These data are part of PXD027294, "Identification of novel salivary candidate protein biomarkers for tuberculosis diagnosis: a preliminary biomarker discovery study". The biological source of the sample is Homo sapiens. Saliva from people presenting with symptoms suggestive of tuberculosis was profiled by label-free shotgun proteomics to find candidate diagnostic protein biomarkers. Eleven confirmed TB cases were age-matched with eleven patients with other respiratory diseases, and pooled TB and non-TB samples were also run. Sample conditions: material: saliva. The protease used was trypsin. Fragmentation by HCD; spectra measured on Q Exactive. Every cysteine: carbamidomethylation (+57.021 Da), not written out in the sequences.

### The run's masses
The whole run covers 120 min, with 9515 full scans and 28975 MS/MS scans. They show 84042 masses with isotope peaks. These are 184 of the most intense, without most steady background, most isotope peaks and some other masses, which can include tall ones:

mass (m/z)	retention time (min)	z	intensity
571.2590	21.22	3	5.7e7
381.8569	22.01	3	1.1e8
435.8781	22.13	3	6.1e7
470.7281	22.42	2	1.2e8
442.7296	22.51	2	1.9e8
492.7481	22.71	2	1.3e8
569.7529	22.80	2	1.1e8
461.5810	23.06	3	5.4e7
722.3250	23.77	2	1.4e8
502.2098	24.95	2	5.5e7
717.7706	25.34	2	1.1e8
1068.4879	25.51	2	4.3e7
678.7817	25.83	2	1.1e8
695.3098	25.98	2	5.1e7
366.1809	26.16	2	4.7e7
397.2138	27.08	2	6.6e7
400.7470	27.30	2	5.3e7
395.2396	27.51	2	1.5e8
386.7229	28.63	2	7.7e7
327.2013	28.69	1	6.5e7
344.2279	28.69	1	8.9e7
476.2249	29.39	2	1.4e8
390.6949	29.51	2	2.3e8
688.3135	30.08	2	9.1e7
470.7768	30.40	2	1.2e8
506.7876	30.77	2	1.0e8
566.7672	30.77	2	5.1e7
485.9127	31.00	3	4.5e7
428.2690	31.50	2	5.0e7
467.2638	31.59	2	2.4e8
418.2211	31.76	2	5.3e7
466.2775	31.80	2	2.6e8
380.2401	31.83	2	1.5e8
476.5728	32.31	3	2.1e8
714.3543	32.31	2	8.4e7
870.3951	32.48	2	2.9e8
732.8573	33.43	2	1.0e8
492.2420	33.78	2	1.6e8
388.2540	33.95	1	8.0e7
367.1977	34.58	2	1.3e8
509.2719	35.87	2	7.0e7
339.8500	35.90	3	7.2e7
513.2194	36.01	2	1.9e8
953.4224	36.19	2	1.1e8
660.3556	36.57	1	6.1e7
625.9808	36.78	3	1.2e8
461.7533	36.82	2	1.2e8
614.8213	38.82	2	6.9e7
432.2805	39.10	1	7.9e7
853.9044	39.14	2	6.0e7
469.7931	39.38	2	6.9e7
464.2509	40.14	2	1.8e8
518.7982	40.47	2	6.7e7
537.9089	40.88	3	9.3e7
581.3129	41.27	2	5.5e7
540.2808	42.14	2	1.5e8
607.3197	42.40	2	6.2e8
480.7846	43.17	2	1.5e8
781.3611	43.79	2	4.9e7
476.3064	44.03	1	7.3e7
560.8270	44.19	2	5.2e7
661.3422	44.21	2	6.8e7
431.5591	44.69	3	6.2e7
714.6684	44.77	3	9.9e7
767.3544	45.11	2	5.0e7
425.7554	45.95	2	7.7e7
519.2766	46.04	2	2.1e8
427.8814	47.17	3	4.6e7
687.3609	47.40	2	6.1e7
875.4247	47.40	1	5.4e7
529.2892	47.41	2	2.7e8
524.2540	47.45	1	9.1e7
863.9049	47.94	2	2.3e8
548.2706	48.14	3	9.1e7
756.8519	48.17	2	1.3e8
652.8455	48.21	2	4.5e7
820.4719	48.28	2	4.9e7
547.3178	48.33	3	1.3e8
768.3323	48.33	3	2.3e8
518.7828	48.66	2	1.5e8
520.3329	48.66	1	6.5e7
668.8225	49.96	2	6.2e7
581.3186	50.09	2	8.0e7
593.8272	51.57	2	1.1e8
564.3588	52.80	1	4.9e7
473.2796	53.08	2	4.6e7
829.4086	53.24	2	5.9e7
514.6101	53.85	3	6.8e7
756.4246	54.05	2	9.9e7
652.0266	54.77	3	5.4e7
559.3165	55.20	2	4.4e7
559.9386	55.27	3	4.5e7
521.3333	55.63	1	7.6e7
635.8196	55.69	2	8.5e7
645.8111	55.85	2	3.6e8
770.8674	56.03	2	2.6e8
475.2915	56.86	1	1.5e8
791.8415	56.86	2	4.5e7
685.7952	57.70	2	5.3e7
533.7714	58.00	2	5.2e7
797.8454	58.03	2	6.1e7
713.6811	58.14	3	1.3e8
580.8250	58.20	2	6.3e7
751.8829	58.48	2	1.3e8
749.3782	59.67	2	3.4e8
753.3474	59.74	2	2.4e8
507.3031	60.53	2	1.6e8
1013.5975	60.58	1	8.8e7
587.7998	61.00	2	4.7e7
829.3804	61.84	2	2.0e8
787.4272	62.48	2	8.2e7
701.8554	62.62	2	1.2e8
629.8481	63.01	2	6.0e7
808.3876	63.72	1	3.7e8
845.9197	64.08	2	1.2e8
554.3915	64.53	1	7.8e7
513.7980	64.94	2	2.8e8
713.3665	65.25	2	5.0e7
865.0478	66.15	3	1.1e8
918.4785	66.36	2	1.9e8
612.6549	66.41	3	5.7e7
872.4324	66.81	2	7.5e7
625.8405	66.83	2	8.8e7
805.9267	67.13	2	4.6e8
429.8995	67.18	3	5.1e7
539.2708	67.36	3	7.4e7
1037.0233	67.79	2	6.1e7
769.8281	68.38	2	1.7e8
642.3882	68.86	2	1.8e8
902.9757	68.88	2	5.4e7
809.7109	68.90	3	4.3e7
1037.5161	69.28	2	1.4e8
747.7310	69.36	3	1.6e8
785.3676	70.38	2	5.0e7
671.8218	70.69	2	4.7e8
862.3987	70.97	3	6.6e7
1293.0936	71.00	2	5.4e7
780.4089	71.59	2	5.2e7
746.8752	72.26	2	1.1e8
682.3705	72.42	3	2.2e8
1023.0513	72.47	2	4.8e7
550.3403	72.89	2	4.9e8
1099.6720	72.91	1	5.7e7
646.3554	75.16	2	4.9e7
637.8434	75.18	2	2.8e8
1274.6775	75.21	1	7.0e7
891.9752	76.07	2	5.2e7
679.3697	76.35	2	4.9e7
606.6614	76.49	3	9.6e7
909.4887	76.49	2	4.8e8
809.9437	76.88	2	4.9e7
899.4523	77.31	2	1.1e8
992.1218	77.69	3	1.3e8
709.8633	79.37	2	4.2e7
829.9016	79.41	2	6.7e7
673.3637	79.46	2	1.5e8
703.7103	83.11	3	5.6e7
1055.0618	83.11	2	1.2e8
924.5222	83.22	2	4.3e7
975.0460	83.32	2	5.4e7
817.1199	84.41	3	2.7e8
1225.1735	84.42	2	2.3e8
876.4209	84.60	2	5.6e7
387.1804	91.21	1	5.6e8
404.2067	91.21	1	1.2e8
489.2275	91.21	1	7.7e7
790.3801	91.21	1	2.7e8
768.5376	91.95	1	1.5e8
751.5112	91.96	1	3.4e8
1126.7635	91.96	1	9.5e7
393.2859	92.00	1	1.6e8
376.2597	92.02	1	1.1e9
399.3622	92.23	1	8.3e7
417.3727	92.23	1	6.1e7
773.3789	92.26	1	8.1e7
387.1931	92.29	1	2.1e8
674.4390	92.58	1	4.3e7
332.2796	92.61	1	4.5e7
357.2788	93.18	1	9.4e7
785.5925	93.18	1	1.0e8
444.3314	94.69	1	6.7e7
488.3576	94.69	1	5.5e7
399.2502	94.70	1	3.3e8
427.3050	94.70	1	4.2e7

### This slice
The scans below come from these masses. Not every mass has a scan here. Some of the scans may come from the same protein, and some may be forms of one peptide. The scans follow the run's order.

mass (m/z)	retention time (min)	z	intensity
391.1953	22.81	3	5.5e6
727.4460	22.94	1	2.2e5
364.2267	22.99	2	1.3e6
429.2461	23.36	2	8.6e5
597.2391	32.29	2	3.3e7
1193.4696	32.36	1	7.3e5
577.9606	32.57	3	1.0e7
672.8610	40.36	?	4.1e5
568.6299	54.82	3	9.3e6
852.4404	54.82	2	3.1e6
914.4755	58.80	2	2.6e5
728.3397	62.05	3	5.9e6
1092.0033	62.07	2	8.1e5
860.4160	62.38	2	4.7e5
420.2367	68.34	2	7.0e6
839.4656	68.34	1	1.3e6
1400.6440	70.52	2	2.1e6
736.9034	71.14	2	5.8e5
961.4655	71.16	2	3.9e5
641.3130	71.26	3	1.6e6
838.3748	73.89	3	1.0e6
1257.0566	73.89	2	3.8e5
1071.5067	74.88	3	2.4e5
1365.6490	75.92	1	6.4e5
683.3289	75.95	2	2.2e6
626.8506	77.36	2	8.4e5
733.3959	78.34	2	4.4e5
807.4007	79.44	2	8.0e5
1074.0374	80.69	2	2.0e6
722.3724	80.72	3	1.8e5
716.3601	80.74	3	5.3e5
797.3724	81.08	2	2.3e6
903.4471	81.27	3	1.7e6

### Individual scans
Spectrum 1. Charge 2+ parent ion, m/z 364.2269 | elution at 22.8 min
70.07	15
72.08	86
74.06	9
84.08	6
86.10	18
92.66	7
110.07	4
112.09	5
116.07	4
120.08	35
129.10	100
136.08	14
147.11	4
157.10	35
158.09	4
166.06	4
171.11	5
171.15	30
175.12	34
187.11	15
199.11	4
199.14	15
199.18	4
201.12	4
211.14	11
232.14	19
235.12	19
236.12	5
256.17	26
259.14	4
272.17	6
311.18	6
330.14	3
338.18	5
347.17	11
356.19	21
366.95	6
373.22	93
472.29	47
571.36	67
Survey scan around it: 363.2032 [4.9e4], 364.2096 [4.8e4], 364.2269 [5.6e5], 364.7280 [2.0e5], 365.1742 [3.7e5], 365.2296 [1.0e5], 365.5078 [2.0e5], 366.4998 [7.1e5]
Interpretation: GVVVPTR (confidence 0.95)
From: Matrix metalloproteinase-9 (MMP9, P14780)
Peak assignments: 175.12 y1; 373.22 y3; 472.29 y4; 571.36 y5; 157.10 b2; 256.17 b3; 158.09 y1-17; 259.14 y2-17; 356.19 y3-17; 129.10 a2; 171.11 internal PT-28; 171.15 internal VV-28; 199.11 internal PT; 199.14 internal VV; 70.07 immonium P; 72.08 immonium V; 74.06 immonium T; 112.09 immonium R-17

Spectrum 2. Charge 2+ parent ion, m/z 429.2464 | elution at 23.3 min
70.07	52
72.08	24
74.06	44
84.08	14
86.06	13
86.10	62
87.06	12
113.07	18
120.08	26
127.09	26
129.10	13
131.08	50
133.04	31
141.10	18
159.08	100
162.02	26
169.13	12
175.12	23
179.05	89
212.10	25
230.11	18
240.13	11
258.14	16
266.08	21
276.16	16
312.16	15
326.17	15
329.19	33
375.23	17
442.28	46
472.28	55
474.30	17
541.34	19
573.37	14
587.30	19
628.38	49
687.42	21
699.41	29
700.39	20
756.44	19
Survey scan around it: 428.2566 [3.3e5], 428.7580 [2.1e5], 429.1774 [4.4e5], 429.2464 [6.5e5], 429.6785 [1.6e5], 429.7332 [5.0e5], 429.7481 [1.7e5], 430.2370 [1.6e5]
Interpretation: TGASVLGPR (confidence 0.99)
From: Matrix metalloproteinase-9 (MMP9, P14780)
Peak assignments: 175.12 y1; 329.19 y3; 442.28 y4; 541.34 y5; 628.38 y6; 699.41 y7; 756.44 y8; 159.08 b2; 230.11 b3; 312.16 y3-17; 212.10 b3-18; 74.06 a1; 131.08 a2; 240.13 internal ASV-18; 258.14 internal ASV; 70.07 immonium P; 72.08 immonium V; 86.10 immonium L/I

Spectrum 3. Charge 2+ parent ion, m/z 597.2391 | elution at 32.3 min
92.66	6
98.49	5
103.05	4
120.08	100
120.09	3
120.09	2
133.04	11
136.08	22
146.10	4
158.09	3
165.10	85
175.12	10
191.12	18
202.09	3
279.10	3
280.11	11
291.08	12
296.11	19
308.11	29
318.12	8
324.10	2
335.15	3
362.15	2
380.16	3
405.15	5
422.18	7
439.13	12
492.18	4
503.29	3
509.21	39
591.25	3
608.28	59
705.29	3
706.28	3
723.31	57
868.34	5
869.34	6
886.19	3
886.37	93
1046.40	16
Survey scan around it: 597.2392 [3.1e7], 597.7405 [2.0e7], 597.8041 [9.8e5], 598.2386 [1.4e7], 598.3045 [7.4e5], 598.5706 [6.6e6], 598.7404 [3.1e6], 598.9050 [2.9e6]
Interpretation: FCYDVSSCR (confidence 0.99)
From: Protein LEG1 homolog (LEG1, Q6P5S2)
Peak assignments: 175.12 y1; 335.15 y2; 422.18 y3; 509.21 y4; 608.28 y5; 723.31 y6; 886.37 y7; 1046.40 y8; 308.11 b2; 158.09 y1-17; 318.12 y2-17; 405.15 y3-17; 492.18 y4-17; 705.29 y6-18; 706.28 y6-17; 869.34 y7-17; 280.11 a2; 279.10 internal YD; 296.11 internal CY-28; 324.10 internal CY; 439.13 internal CYD; 120.08 immonium F; 133.04 immonium C(cam); 136.08 immonium Y

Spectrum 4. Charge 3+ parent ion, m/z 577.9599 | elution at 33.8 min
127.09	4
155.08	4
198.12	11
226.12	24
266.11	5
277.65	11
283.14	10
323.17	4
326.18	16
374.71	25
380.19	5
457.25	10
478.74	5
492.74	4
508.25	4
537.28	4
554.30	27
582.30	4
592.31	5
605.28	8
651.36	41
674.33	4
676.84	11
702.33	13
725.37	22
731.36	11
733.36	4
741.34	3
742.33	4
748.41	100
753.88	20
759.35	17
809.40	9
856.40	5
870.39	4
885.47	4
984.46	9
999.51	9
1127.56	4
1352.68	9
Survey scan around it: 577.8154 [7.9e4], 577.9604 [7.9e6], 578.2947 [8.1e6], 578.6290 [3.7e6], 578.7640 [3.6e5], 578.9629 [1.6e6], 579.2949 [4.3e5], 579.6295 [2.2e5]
Interpretation: PQGPPQQGGHPPPPQGR (confidence 0.90)
Peak assignments: 457.25 y4; 554.30 y5; 277.65 y5^2; 651.36 y6; 326.18 y6^2; 748.41 y7; 374.71 y7^2; 885.47 y8; 999.51 y10; 1127.56 y11; 1352.68 y13; 676.84 y13^2; 725.37 y14^2; 753.88 y15^2; 226.12 b2; 283.14 b3; 380.19 b4; 733.36 b7; 984.46 b10; 492.74 b10^2; 537.28 y5-17; 809.40 y16-17^2; 266.11 b3-17; 198.12 a2; 127.09 internal GP-28; 155.08 internal GP; 323.17 internal PPQ; 508.25 internal PPQQG; 605.28 internal PQQGGH

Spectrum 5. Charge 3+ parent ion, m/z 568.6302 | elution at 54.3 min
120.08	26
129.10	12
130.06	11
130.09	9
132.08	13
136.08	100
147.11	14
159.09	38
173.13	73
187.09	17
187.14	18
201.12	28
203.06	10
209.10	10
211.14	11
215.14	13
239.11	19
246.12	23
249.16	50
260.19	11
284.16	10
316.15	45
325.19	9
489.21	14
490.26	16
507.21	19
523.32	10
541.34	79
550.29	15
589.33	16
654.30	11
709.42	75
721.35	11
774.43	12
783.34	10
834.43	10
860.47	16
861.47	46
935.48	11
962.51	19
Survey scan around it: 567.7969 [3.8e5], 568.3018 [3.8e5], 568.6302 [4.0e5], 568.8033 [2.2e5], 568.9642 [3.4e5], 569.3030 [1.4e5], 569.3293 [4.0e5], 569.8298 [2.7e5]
Interpretation: YLWAAHTSTLADNIK (confidence 0.90)
From: Protein LEG1 homolog (LEG1, Q6P5S2)
Peak assignments: 147.11 y1; 260.19 y2; 774.43 y7; 861.47 y8; 962.51 y9; 550.29 y10^2; 129.10 y1-18; 130.09 y1-17; 249.16 a2; 136.08 immonium Y; 159.09 immonium W

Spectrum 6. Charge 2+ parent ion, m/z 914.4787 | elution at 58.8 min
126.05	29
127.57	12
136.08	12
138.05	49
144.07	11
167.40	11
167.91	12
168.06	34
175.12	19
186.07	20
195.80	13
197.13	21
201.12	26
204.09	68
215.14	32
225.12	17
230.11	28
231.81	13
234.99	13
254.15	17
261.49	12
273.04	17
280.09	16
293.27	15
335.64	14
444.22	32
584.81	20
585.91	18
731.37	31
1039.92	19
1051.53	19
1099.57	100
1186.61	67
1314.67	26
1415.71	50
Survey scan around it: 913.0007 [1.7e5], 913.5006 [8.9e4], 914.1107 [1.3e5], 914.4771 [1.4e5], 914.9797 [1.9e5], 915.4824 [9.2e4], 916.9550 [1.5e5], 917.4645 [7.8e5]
Interpretation: unidentified

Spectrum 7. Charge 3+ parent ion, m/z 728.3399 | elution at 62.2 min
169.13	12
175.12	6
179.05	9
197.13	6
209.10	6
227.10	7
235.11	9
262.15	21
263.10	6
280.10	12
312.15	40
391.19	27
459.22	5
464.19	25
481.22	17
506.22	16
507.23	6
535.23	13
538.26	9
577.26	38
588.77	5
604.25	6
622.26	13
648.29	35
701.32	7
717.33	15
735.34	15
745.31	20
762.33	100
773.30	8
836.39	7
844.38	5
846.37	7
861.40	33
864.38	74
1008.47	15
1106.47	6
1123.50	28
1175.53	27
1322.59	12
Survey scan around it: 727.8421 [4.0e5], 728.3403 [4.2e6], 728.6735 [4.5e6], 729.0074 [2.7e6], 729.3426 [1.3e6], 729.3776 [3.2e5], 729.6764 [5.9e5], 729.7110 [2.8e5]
Interpretation: YYHASLEPVDFVNAADESR (confidence 0.99)
From: Serpin B13 (SERPINB13, Q9UIV8)
Peak assignments: 175.12 y1; 262.15 y2; 391.19 y3; 506.22 y4; 577.26 y5; 648.29 y6; 762.33 y7; 861.40 y8; 1008.47 y9; 1123.50 y10; 464.19 b3; 535.23 b4; 622.26 b5; 735.34 b6; 864.38 b7; 481.22 b8^2; 1175.53 b10; 1322.59 b11; 745.31 y7-17; 844.38 y8-17; 1106.47 y10-17; 604.25 b5-18; 717.33 b6-18; 846.37 b7-18; 836.39 a7; 169.13 internal PV-28; 197.13 internal PV; 209.10 internal HA; 227.10 internal EP; 235.11 internal DF-28; 263.10 internal DF; 312.15 internal PVD; 459.22 internal PVDF

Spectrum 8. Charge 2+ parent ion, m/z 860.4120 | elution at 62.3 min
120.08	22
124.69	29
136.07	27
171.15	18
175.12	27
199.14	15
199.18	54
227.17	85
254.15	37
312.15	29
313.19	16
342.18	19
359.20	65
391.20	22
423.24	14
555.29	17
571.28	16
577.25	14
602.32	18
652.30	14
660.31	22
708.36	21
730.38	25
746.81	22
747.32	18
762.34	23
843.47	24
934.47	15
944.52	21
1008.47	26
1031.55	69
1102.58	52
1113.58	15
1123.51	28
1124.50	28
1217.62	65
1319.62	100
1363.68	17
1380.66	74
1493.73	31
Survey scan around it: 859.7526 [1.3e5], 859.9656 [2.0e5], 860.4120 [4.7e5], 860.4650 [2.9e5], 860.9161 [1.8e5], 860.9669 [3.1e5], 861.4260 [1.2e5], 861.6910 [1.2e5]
Compared with scan 7, the neutral mass is about 463.19 Da lighter. The peaks in common include scan 7's y1, y3, y5, y7, y9 and y10.
Interpretation: ASLEPVDFVNAADESR (confidence 0.90)
From: Serpin B13 (SERPINB13, Q9UIV8)
Peak assignments: 175.12 y1; 391.20 y3; 577.25 y5; 762.34 y7; 1008.47 y9; 1123.51 y10; 1319.62 y12; 660.31 y12^2; 254.15 b3-18; 312.15 internal PVD; 120.08 immonium F

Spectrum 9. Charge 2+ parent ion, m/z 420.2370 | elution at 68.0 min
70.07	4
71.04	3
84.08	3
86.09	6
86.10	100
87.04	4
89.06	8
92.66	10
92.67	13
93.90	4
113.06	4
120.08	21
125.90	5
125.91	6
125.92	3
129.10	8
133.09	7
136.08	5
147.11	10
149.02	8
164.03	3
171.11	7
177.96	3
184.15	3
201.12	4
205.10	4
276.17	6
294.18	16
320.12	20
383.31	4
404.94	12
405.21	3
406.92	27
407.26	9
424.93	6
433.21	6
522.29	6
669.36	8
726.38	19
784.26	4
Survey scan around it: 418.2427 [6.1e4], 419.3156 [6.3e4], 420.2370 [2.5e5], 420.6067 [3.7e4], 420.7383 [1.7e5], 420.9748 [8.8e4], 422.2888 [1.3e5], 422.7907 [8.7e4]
Interpretation: LGFDLFK (confidence 0.99)
From: Serpin B13 (SERPINB13, Q9UIV8)
Peak assignments: 147.11 y1; 294.18 y2; 407.26 y3; 522.29 y4; 669.36 y5; 726.38 y6; 171.11 b2; 433.21 b4; 129.10 y1-18; 276.17 y2-18; 405.21 a4; 205.10 internal GF; 320.12 internal GFD; 84.08 immonium K-17; 86.10 immonium L/I; 120.08 immonium F

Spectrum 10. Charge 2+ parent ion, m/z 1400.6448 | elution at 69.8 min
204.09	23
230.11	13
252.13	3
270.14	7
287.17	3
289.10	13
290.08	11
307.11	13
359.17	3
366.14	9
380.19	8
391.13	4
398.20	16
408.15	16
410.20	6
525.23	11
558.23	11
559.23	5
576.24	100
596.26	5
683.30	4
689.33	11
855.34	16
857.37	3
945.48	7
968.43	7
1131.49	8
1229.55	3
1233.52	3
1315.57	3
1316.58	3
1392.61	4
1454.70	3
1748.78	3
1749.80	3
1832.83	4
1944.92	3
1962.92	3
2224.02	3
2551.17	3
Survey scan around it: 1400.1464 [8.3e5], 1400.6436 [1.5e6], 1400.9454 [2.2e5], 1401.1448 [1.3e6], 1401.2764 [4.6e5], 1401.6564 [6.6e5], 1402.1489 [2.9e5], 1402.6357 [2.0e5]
Interpretation: none found

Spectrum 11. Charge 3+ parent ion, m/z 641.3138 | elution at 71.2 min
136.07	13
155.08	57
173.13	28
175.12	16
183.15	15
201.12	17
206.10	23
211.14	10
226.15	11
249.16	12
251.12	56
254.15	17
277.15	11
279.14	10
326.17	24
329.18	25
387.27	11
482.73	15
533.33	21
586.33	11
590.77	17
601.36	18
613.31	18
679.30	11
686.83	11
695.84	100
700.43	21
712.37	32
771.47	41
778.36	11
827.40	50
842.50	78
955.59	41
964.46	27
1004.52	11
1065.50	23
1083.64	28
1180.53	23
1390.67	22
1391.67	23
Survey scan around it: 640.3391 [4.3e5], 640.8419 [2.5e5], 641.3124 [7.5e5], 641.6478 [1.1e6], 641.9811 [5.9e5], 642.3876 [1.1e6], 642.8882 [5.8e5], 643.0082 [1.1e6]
Interpretation: MFPGVPLDTHDVFQYR (confidence 0.99)
From: Matrix metalloproteinase-9 (MMP9, P14780)
Peak assignments: 175.12 y1; 613.31 y4; 712.37 y5; 827.40 y6; 964.46 y7; 482.73 y7^2; 1065.50 y8; 1180.53 y9; 590.77 y9^2; 1390.67 y11; 695.84 y11^2; 686.83 y11-18^2; 251.12 a2; 155.08 internal PG; 183.15 internal PL-28; 211.14 internal PL; 254.15 internal PGV; 326.17 internal PLD; 679.30 internal PLDTHD; 136.07 immonium Y; 1391.67 y11+i

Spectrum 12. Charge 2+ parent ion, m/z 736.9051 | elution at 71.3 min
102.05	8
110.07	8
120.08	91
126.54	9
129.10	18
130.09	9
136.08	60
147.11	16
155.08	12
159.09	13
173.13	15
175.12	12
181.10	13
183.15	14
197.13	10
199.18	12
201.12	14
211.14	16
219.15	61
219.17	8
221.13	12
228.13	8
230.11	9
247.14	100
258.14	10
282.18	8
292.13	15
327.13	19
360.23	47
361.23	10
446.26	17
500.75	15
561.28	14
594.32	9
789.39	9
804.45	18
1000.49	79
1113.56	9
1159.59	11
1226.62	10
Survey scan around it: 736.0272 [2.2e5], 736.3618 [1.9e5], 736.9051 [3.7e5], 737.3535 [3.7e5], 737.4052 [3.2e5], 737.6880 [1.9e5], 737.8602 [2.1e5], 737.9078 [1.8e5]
Interpretation: FVLLPNDIDGLEK (confidence 0.99)
From: Serpin B13 (SERPINB13, Q9UIV8)
Peak assignments: 147.11 y1; 446.26 y4; 561.28 y5; 789.39 y7; 1000.49 y9; 500.75 y9^2; 1113.56 y10; 247.14 b2; 360.23 b3; 129.10 y1-18; 130.09 y1-17; 258.14 y2-18; 219.15 a2; 183.15 internal LP-28; 211.14 internal LP; 327.13 internal PND; 102.05 immonium E; 120.08 immonium F

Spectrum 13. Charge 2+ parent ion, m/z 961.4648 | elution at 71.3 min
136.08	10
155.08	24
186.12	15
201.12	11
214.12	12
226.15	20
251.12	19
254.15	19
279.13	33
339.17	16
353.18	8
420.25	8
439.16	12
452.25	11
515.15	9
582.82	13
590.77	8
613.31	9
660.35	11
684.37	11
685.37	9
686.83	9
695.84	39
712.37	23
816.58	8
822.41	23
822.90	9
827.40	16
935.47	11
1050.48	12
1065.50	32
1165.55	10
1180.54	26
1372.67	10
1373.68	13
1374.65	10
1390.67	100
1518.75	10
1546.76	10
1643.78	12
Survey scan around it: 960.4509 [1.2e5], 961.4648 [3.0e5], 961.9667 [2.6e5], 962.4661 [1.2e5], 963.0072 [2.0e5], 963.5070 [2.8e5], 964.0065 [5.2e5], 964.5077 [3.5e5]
Same neutral mass as scan 11, in a different charge state and at about the same time. Recurring here: scan 11's y4, y5, y6, y8, y9, y9^2, y11 and y11^2.
Interpretation: MFPGVPLDTHDVFQYR (confidence 0.99)
From: Matrix metalloproteinase-9 (MMP9, P14780)
Peak assignments: 613.31 y4; 712.37 y5; 827.40 y6; 1065.50 y8; 1180.54 y9; 590.77 y9^2; 1390.67 y11; 695.84 y11^2; 1546.76 y13; 822.41 y14^2; 1372.67 y11-18; 686.83 y11-18^2; 251.12 a2; 155.08 internal PG; 254.15 internal PGV; 136.08 immonium Y

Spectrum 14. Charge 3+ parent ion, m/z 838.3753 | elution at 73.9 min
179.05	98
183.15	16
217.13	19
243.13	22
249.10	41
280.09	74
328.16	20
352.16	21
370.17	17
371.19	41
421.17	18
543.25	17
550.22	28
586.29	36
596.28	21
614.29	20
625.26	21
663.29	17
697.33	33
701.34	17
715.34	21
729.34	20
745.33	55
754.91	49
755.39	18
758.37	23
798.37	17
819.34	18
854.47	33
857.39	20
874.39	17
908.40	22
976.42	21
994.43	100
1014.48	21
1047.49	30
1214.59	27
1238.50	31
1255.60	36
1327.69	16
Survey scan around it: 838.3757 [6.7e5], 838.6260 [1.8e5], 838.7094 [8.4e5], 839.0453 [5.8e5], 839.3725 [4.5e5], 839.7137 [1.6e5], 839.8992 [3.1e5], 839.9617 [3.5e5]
Interpretation: LEQYEGPGFCGPLAPGTGGPFTTC (confidence 0.90)
From: IgGFc-binding protein (FCGBP, Q9Y6R7)
Peak assignments: 179.05 y1; 280.09 y2; 625.26 y5; 994.43 y10; 243.13 b2; 371.19 b3; 663.29 b5; 874.39 b8; 1238.50 b11; 976.42 y10-18; 370.17 internal PGTGG; 421.17 internal EQY

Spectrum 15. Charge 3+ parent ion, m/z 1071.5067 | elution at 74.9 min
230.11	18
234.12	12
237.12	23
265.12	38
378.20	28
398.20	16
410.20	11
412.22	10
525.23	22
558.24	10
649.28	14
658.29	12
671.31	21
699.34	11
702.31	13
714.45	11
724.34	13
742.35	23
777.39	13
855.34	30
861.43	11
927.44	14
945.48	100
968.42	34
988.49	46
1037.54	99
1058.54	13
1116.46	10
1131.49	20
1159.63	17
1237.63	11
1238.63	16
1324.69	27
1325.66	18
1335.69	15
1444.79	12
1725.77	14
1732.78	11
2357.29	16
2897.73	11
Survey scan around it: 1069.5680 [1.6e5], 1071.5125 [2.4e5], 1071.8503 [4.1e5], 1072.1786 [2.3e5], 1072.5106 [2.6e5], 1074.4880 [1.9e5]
Interpretation: none found

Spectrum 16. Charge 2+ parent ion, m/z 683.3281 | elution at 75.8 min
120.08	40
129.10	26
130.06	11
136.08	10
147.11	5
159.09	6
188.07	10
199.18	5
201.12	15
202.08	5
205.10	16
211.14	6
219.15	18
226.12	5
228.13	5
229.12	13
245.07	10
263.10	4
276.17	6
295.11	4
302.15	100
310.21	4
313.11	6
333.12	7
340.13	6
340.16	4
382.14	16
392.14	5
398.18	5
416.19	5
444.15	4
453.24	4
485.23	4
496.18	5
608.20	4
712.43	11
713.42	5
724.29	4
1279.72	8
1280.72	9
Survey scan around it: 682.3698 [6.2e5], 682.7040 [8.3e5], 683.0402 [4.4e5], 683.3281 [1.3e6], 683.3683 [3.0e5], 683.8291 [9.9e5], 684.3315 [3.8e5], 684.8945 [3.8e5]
Interpretation: VENSMYIINPW (confidence 0.99)
From: Protein LEG1 homolog (LEG1, Q6P5S2)
Peak assignments: 205.10 y1; 302.15 y2; 416.19 y3; 229.12 b2; 724.29 b6; 398.18 y3-18; 201.12 a2; 333.12 internal NSM; 382.14 internal SMY; 496.18 internal NSMY; 136.08 immonium Y; 159.09 immonium W

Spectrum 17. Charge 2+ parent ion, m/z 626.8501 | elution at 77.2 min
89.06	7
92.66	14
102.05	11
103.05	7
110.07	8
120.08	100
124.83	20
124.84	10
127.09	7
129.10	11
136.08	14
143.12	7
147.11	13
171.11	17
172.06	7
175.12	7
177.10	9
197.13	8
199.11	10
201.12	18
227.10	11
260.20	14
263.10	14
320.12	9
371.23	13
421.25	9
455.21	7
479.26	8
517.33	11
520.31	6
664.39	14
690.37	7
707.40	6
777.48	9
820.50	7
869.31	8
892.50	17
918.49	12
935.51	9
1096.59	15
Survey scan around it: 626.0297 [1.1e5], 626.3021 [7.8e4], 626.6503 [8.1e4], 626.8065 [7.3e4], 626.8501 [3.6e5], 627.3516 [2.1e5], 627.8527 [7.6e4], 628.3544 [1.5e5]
Interpretation: (+43.01)-LGFDLFKELK (confidence 0.50); alternatively LGFDLFK(+43.01)ELK (confidence 0.25)
Localization is not certain.
From: Serpin B13 (SERPINB13, Q9UIV8), if the peptide is right
Peak assignments, taking the likeliest candidate: 147.11 y1; 260.20 y2; 517.33 y4; 664.39 y5; 777.48 y6; 892.50 y7; 1096.59 y9; 371.23 y3-18; 129.10 a1; 263.10 internal FD; 320.12 internal GFD; 102.05 immonium E; 120.08 immonium F

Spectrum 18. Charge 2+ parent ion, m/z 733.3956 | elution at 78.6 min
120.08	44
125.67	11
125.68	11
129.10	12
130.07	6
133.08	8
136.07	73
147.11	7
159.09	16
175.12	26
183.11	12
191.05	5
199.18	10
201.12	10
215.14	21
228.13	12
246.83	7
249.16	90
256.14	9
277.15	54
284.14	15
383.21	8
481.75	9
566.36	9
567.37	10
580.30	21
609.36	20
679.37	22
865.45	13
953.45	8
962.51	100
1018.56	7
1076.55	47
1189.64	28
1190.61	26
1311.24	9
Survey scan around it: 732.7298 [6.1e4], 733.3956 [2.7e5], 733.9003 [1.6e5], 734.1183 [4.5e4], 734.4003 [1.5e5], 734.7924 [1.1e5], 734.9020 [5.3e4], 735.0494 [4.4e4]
Interpretation: YIINPWVYLER (confidence 0.99)
From: Protein LEG1 homolog (LEG1, Q6P5S2)
Peak assignments: 175.12 y1; 580.30 y4; 679.37 y5; 865.45 y6; 962.51 y7; 481.75 y7^2; 1076.55 y8; 1189.64 y9; 277.15 b2; 249.16 a2; 228.13 internal IN; 256.14 internal PW-28; 284.14 internal PW; 383.21 internal PWV; 136.07 immonium Y; 159.09 immonium W

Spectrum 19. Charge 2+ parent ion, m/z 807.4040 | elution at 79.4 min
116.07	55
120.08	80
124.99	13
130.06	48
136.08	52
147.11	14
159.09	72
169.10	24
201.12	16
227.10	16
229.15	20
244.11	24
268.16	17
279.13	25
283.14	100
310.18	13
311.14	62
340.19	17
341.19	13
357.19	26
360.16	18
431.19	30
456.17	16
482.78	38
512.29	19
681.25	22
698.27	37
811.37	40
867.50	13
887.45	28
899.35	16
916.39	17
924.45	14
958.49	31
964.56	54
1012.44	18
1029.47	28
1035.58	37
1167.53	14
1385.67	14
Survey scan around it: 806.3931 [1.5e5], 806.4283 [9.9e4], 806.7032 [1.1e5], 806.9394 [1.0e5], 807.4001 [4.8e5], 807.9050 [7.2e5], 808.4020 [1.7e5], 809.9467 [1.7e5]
Interpretation: FAPDNEQNILWGLP (confidence 0.85)
From: Protein LEG1 homolog (LEG1, Q6P5S2)
Peak assignments: 116.07 y1; 229.15 y2; 431.19 b4; 916.39 b8; 1029.47 b9; 1385.67 b12; 899.35 b8-17; 1012.44 b9-17; 357.19 internal LWG; 456.17 internal PDNE; 698.27 internal PDNEQN; 120.08 immonium F; 159.09 immonium W

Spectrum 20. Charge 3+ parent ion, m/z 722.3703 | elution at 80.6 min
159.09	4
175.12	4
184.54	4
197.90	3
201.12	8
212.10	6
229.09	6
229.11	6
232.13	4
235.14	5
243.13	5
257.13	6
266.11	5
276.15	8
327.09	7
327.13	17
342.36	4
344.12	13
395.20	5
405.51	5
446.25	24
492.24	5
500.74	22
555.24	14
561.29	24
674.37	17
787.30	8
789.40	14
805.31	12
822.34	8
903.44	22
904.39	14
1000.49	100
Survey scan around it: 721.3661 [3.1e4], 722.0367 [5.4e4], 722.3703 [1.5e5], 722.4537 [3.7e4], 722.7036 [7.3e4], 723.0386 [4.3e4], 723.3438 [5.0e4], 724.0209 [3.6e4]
Interpretation: NNDLSM(+15.99)FVLLPNDIDGLEK selected as M+2 (confidence 0.90)
From: Serpin B13 (SERPINB13, Q9UIV8)
Peak assignments: 276.15 y2; 446.25 y4; 561.29 y5; 674.37 y6; 789.40 y7; 395.20 y7^2; 903.44 y8; 1000.49 y9; 500.74 y9^2; 229.09 b2; 344.12 b3; 492.24 y9-17^2; 327.09 b3-17; 201.12 internal LS; 212.10 internal PN; 229.11 internal DL; 243.13 internal LE; 327.13 internal PND; 555.24 internal PNDID

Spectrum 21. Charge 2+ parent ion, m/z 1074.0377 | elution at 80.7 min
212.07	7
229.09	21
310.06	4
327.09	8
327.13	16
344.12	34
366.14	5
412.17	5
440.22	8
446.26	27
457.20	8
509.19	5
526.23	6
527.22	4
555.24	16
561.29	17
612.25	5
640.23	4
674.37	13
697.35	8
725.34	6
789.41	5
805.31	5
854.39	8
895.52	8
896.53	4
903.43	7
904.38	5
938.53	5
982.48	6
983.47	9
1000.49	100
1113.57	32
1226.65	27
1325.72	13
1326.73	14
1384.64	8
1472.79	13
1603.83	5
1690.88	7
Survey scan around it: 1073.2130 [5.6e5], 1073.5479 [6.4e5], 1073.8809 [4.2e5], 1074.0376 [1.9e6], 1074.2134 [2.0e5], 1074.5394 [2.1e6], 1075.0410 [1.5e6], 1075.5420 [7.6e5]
Against scan 12, the neutral mass is about 674.27 Da heavier. The peaks in common include that scan's y4, y5, y9 and y10.
Interpretation: NNDLSMFVLLPNDIDGLEK (confidence 0.99)
From: Serpin B13 (SERPINB13, Q9UIV8)
Peak assignments: 446.26 y4; 561.29 y5; 674.37 y6; 903.43 y8; 1000.49 y9; 1113.57 y10; 1226.65 y11; 1325.72 y12; 1472.79 y13; 1603.83 y14; 1690.88 y15; 229.09 b2; 344.12 b3; 457.20 b4; 982.48 y9-18; 983.47 y9-17; 212.07 b2-17; 327.09 b3-17; 526.23 b5-18; 805.31 b7-17; 904.38 b8-17; 327.13 internal PND; 366.14 internal SMF; 555.24 internal PNDID; 1326.73 y12+i

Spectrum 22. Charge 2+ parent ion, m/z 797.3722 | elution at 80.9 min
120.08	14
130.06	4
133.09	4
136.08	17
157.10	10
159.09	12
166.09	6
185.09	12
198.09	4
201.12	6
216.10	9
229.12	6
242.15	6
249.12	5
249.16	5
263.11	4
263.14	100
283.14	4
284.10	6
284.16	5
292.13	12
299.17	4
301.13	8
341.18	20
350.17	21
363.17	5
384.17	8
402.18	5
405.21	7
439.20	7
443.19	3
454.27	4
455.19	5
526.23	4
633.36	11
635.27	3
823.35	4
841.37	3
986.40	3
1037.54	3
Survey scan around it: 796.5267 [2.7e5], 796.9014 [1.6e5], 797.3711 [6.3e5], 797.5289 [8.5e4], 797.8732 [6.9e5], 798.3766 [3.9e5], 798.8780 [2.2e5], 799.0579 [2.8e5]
Interpretation: WNTFYQYLQSPF (confidence 0.80)
From: Protein LEG1 homolog (LEG1, Q6P5S2), if the peptide is right
Peak assignments: 166.09 y1; 263.14 y2; 350.17 y3; 301.13 b2; 402.18 b3; 284.10 b2-17; 384.17 b3-18; 823.35 b6-17; 986.40 b7-17; 157.10 internal SP-28; 185.09 internal SP; 198.09 internal NT-18; 216.10 internal NT; 242.15 internal LQ; 249.12 internal TF; 292.13 internal YQ; 363.17 internal NTF; 405.21 internal QYL; 439.20 internal FYQ; 455.19 internal YQY; 120.08 immonium F; 136.08 immonium Y; 159.09 immonium W

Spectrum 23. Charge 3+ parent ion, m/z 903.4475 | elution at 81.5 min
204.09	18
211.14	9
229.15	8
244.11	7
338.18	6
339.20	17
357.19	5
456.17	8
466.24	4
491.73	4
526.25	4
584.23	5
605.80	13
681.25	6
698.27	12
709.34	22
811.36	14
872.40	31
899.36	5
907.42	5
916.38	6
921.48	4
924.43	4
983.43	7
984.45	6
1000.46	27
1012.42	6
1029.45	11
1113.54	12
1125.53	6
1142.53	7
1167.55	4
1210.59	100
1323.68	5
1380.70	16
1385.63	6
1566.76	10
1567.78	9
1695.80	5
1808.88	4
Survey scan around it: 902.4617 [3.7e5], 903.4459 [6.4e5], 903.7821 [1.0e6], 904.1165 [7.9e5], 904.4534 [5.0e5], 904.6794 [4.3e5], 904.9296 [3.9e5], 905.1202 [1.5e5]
Compared with scan 19, this peptide measures about 1094.53 Da heavier. The peaks in common include that scan's b8 and b9. Moved by the same mass: scan 19's y1 to 1210.59 (y9 here), y2 to 1323.68 (y10 here).
Interpretation: FAPDNEQNILWGLPLQYGWQYR (confidence 0.99)
From: Protein LEG1 homolog (LEG1, Q6P5S2)
Peak assignments: 338.18 y2; 466.24 y3; 709.34 y5; 872.40 y6; 1000.46 y7; 1113.54 y8; 1210.59 y9; 605.80 y9^2; 1323.68 y10; 1380.70 y11; 1566.76 y12; 916.38 b8; 1029.45 b9; 1142.53 b10; 1385.63 b12; 983.43 y7-17; 899.36 b8-17; 1012.42 b9-17; 1125.53 b10-17; 211.14 internal LP; 244.11 internal WG; 339.20 internal PLQ; 357.19 internal LWG; 456.17 internal PDNE; 584.23 internal PDNEQ; 698.27 internal PDNEQN

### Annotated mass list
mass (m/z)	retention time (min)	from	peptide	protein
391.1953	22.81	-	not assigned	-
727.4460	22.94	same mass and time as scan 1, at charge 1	GVVVPTR	MMP9
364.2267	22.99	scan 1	GVVVPTR	MMP9
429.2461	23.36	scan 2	TGASVLGPR	MMP9
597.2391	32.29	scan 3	FCYDVSSCR	LEG1
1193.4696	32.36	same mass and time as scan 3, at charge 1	FCYDVSSCR	LEG1
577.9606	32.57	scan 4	PQGPPQQGGHPPPPQGR	-
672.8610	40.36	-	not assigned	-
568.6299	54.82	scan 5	YLWAAHTSTLADNIK	LEG1
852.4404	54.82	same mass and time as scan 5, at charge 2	YLWAAHTSTLADNIK	LEG1
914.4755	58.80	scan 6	not assigned	-
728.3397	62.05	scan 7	YYHASLEPVDFVNAADESR	SERPINB13
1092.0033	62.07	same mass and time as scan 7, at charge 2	YYHASLEPVDFVNAADESR	SERPINB13
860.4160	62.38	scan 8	ASLEPVDFVNAADESR	SERPINB13
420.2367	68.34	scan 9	LGFDLFK	SERPINB13
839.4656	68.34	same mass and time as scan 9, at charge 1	LGFDLFK	SERPINB13
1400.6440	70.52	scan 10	not assigned	-
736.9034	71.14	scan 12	FVLLPNDIDGLEK	SERPINB13
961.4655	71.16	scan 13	MFPGVPLDTHDVFQYR	MMP9
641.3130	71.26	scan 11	MFPGVPLDTHDVFQYR	MMP9
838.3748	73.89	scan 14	LEQYEGPGFCGPLAPGTGGPFTTC	FCGBP
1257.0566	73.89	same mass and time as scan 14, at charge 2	LEQYEGPGFCGPLAPGTGGPFTTC	FCGBP
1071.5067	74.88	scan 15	not assigned	-
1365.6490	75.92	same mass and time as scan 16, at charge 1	VENSMYIINPW	LEG1
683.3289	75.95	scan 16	VENSMYIINPW	LEG1
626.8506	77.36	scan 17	(+43.01)-LGFDLFKELK (uncertain)	SERPINB13, if the peptide is right
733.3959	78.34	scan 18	YIINPWVYLER	LEG1
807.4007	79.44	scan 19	FAPDNEQNILWGLP	LEG1
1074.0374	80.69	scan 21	NNDLSMFVLLPNDIDGLEK	SERPINB13
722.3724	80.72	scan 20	NNDLSM(+15.99)FVLLPNDIDGLEK selected as M+2	SERPINB13
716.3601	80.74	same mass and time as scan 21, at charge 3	NNDLSMFVLLPNDIDGLEK	SERPINB13
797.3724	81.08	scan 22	WNTFYQYLQSPF (uncertain)	LEG1, if the peptide is right
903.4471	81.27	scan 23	FAPDNEQNILWGLPLQYGWQYR	LEG1

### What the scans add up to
- Scans 1, 2, 11 and 13: 3 peptides of Matrix metalloproteinase-9 (MMP9, P14780). These scans cover residues 215-221, 591-599 and 653-668 of its 707 residues.
- Scans 3, 5, 16, 18, 19 and 23: 6 peptides of Protein LEG1 homolog (LEG1, Q6P5S2). These scans cover residues 45-60, 78-99, 168-176 and 206-220 of its 330 residues. Scan 22 may belong here too.
- Scans 7, 8, 9, 12, 20 and 21: 5 peptides of Serpin B13 (SERPINB13, Q9UIV8). These scans cover residues 11-17, 127-145 and 239-257 of its 391 residues. Scan 17 may belong here too.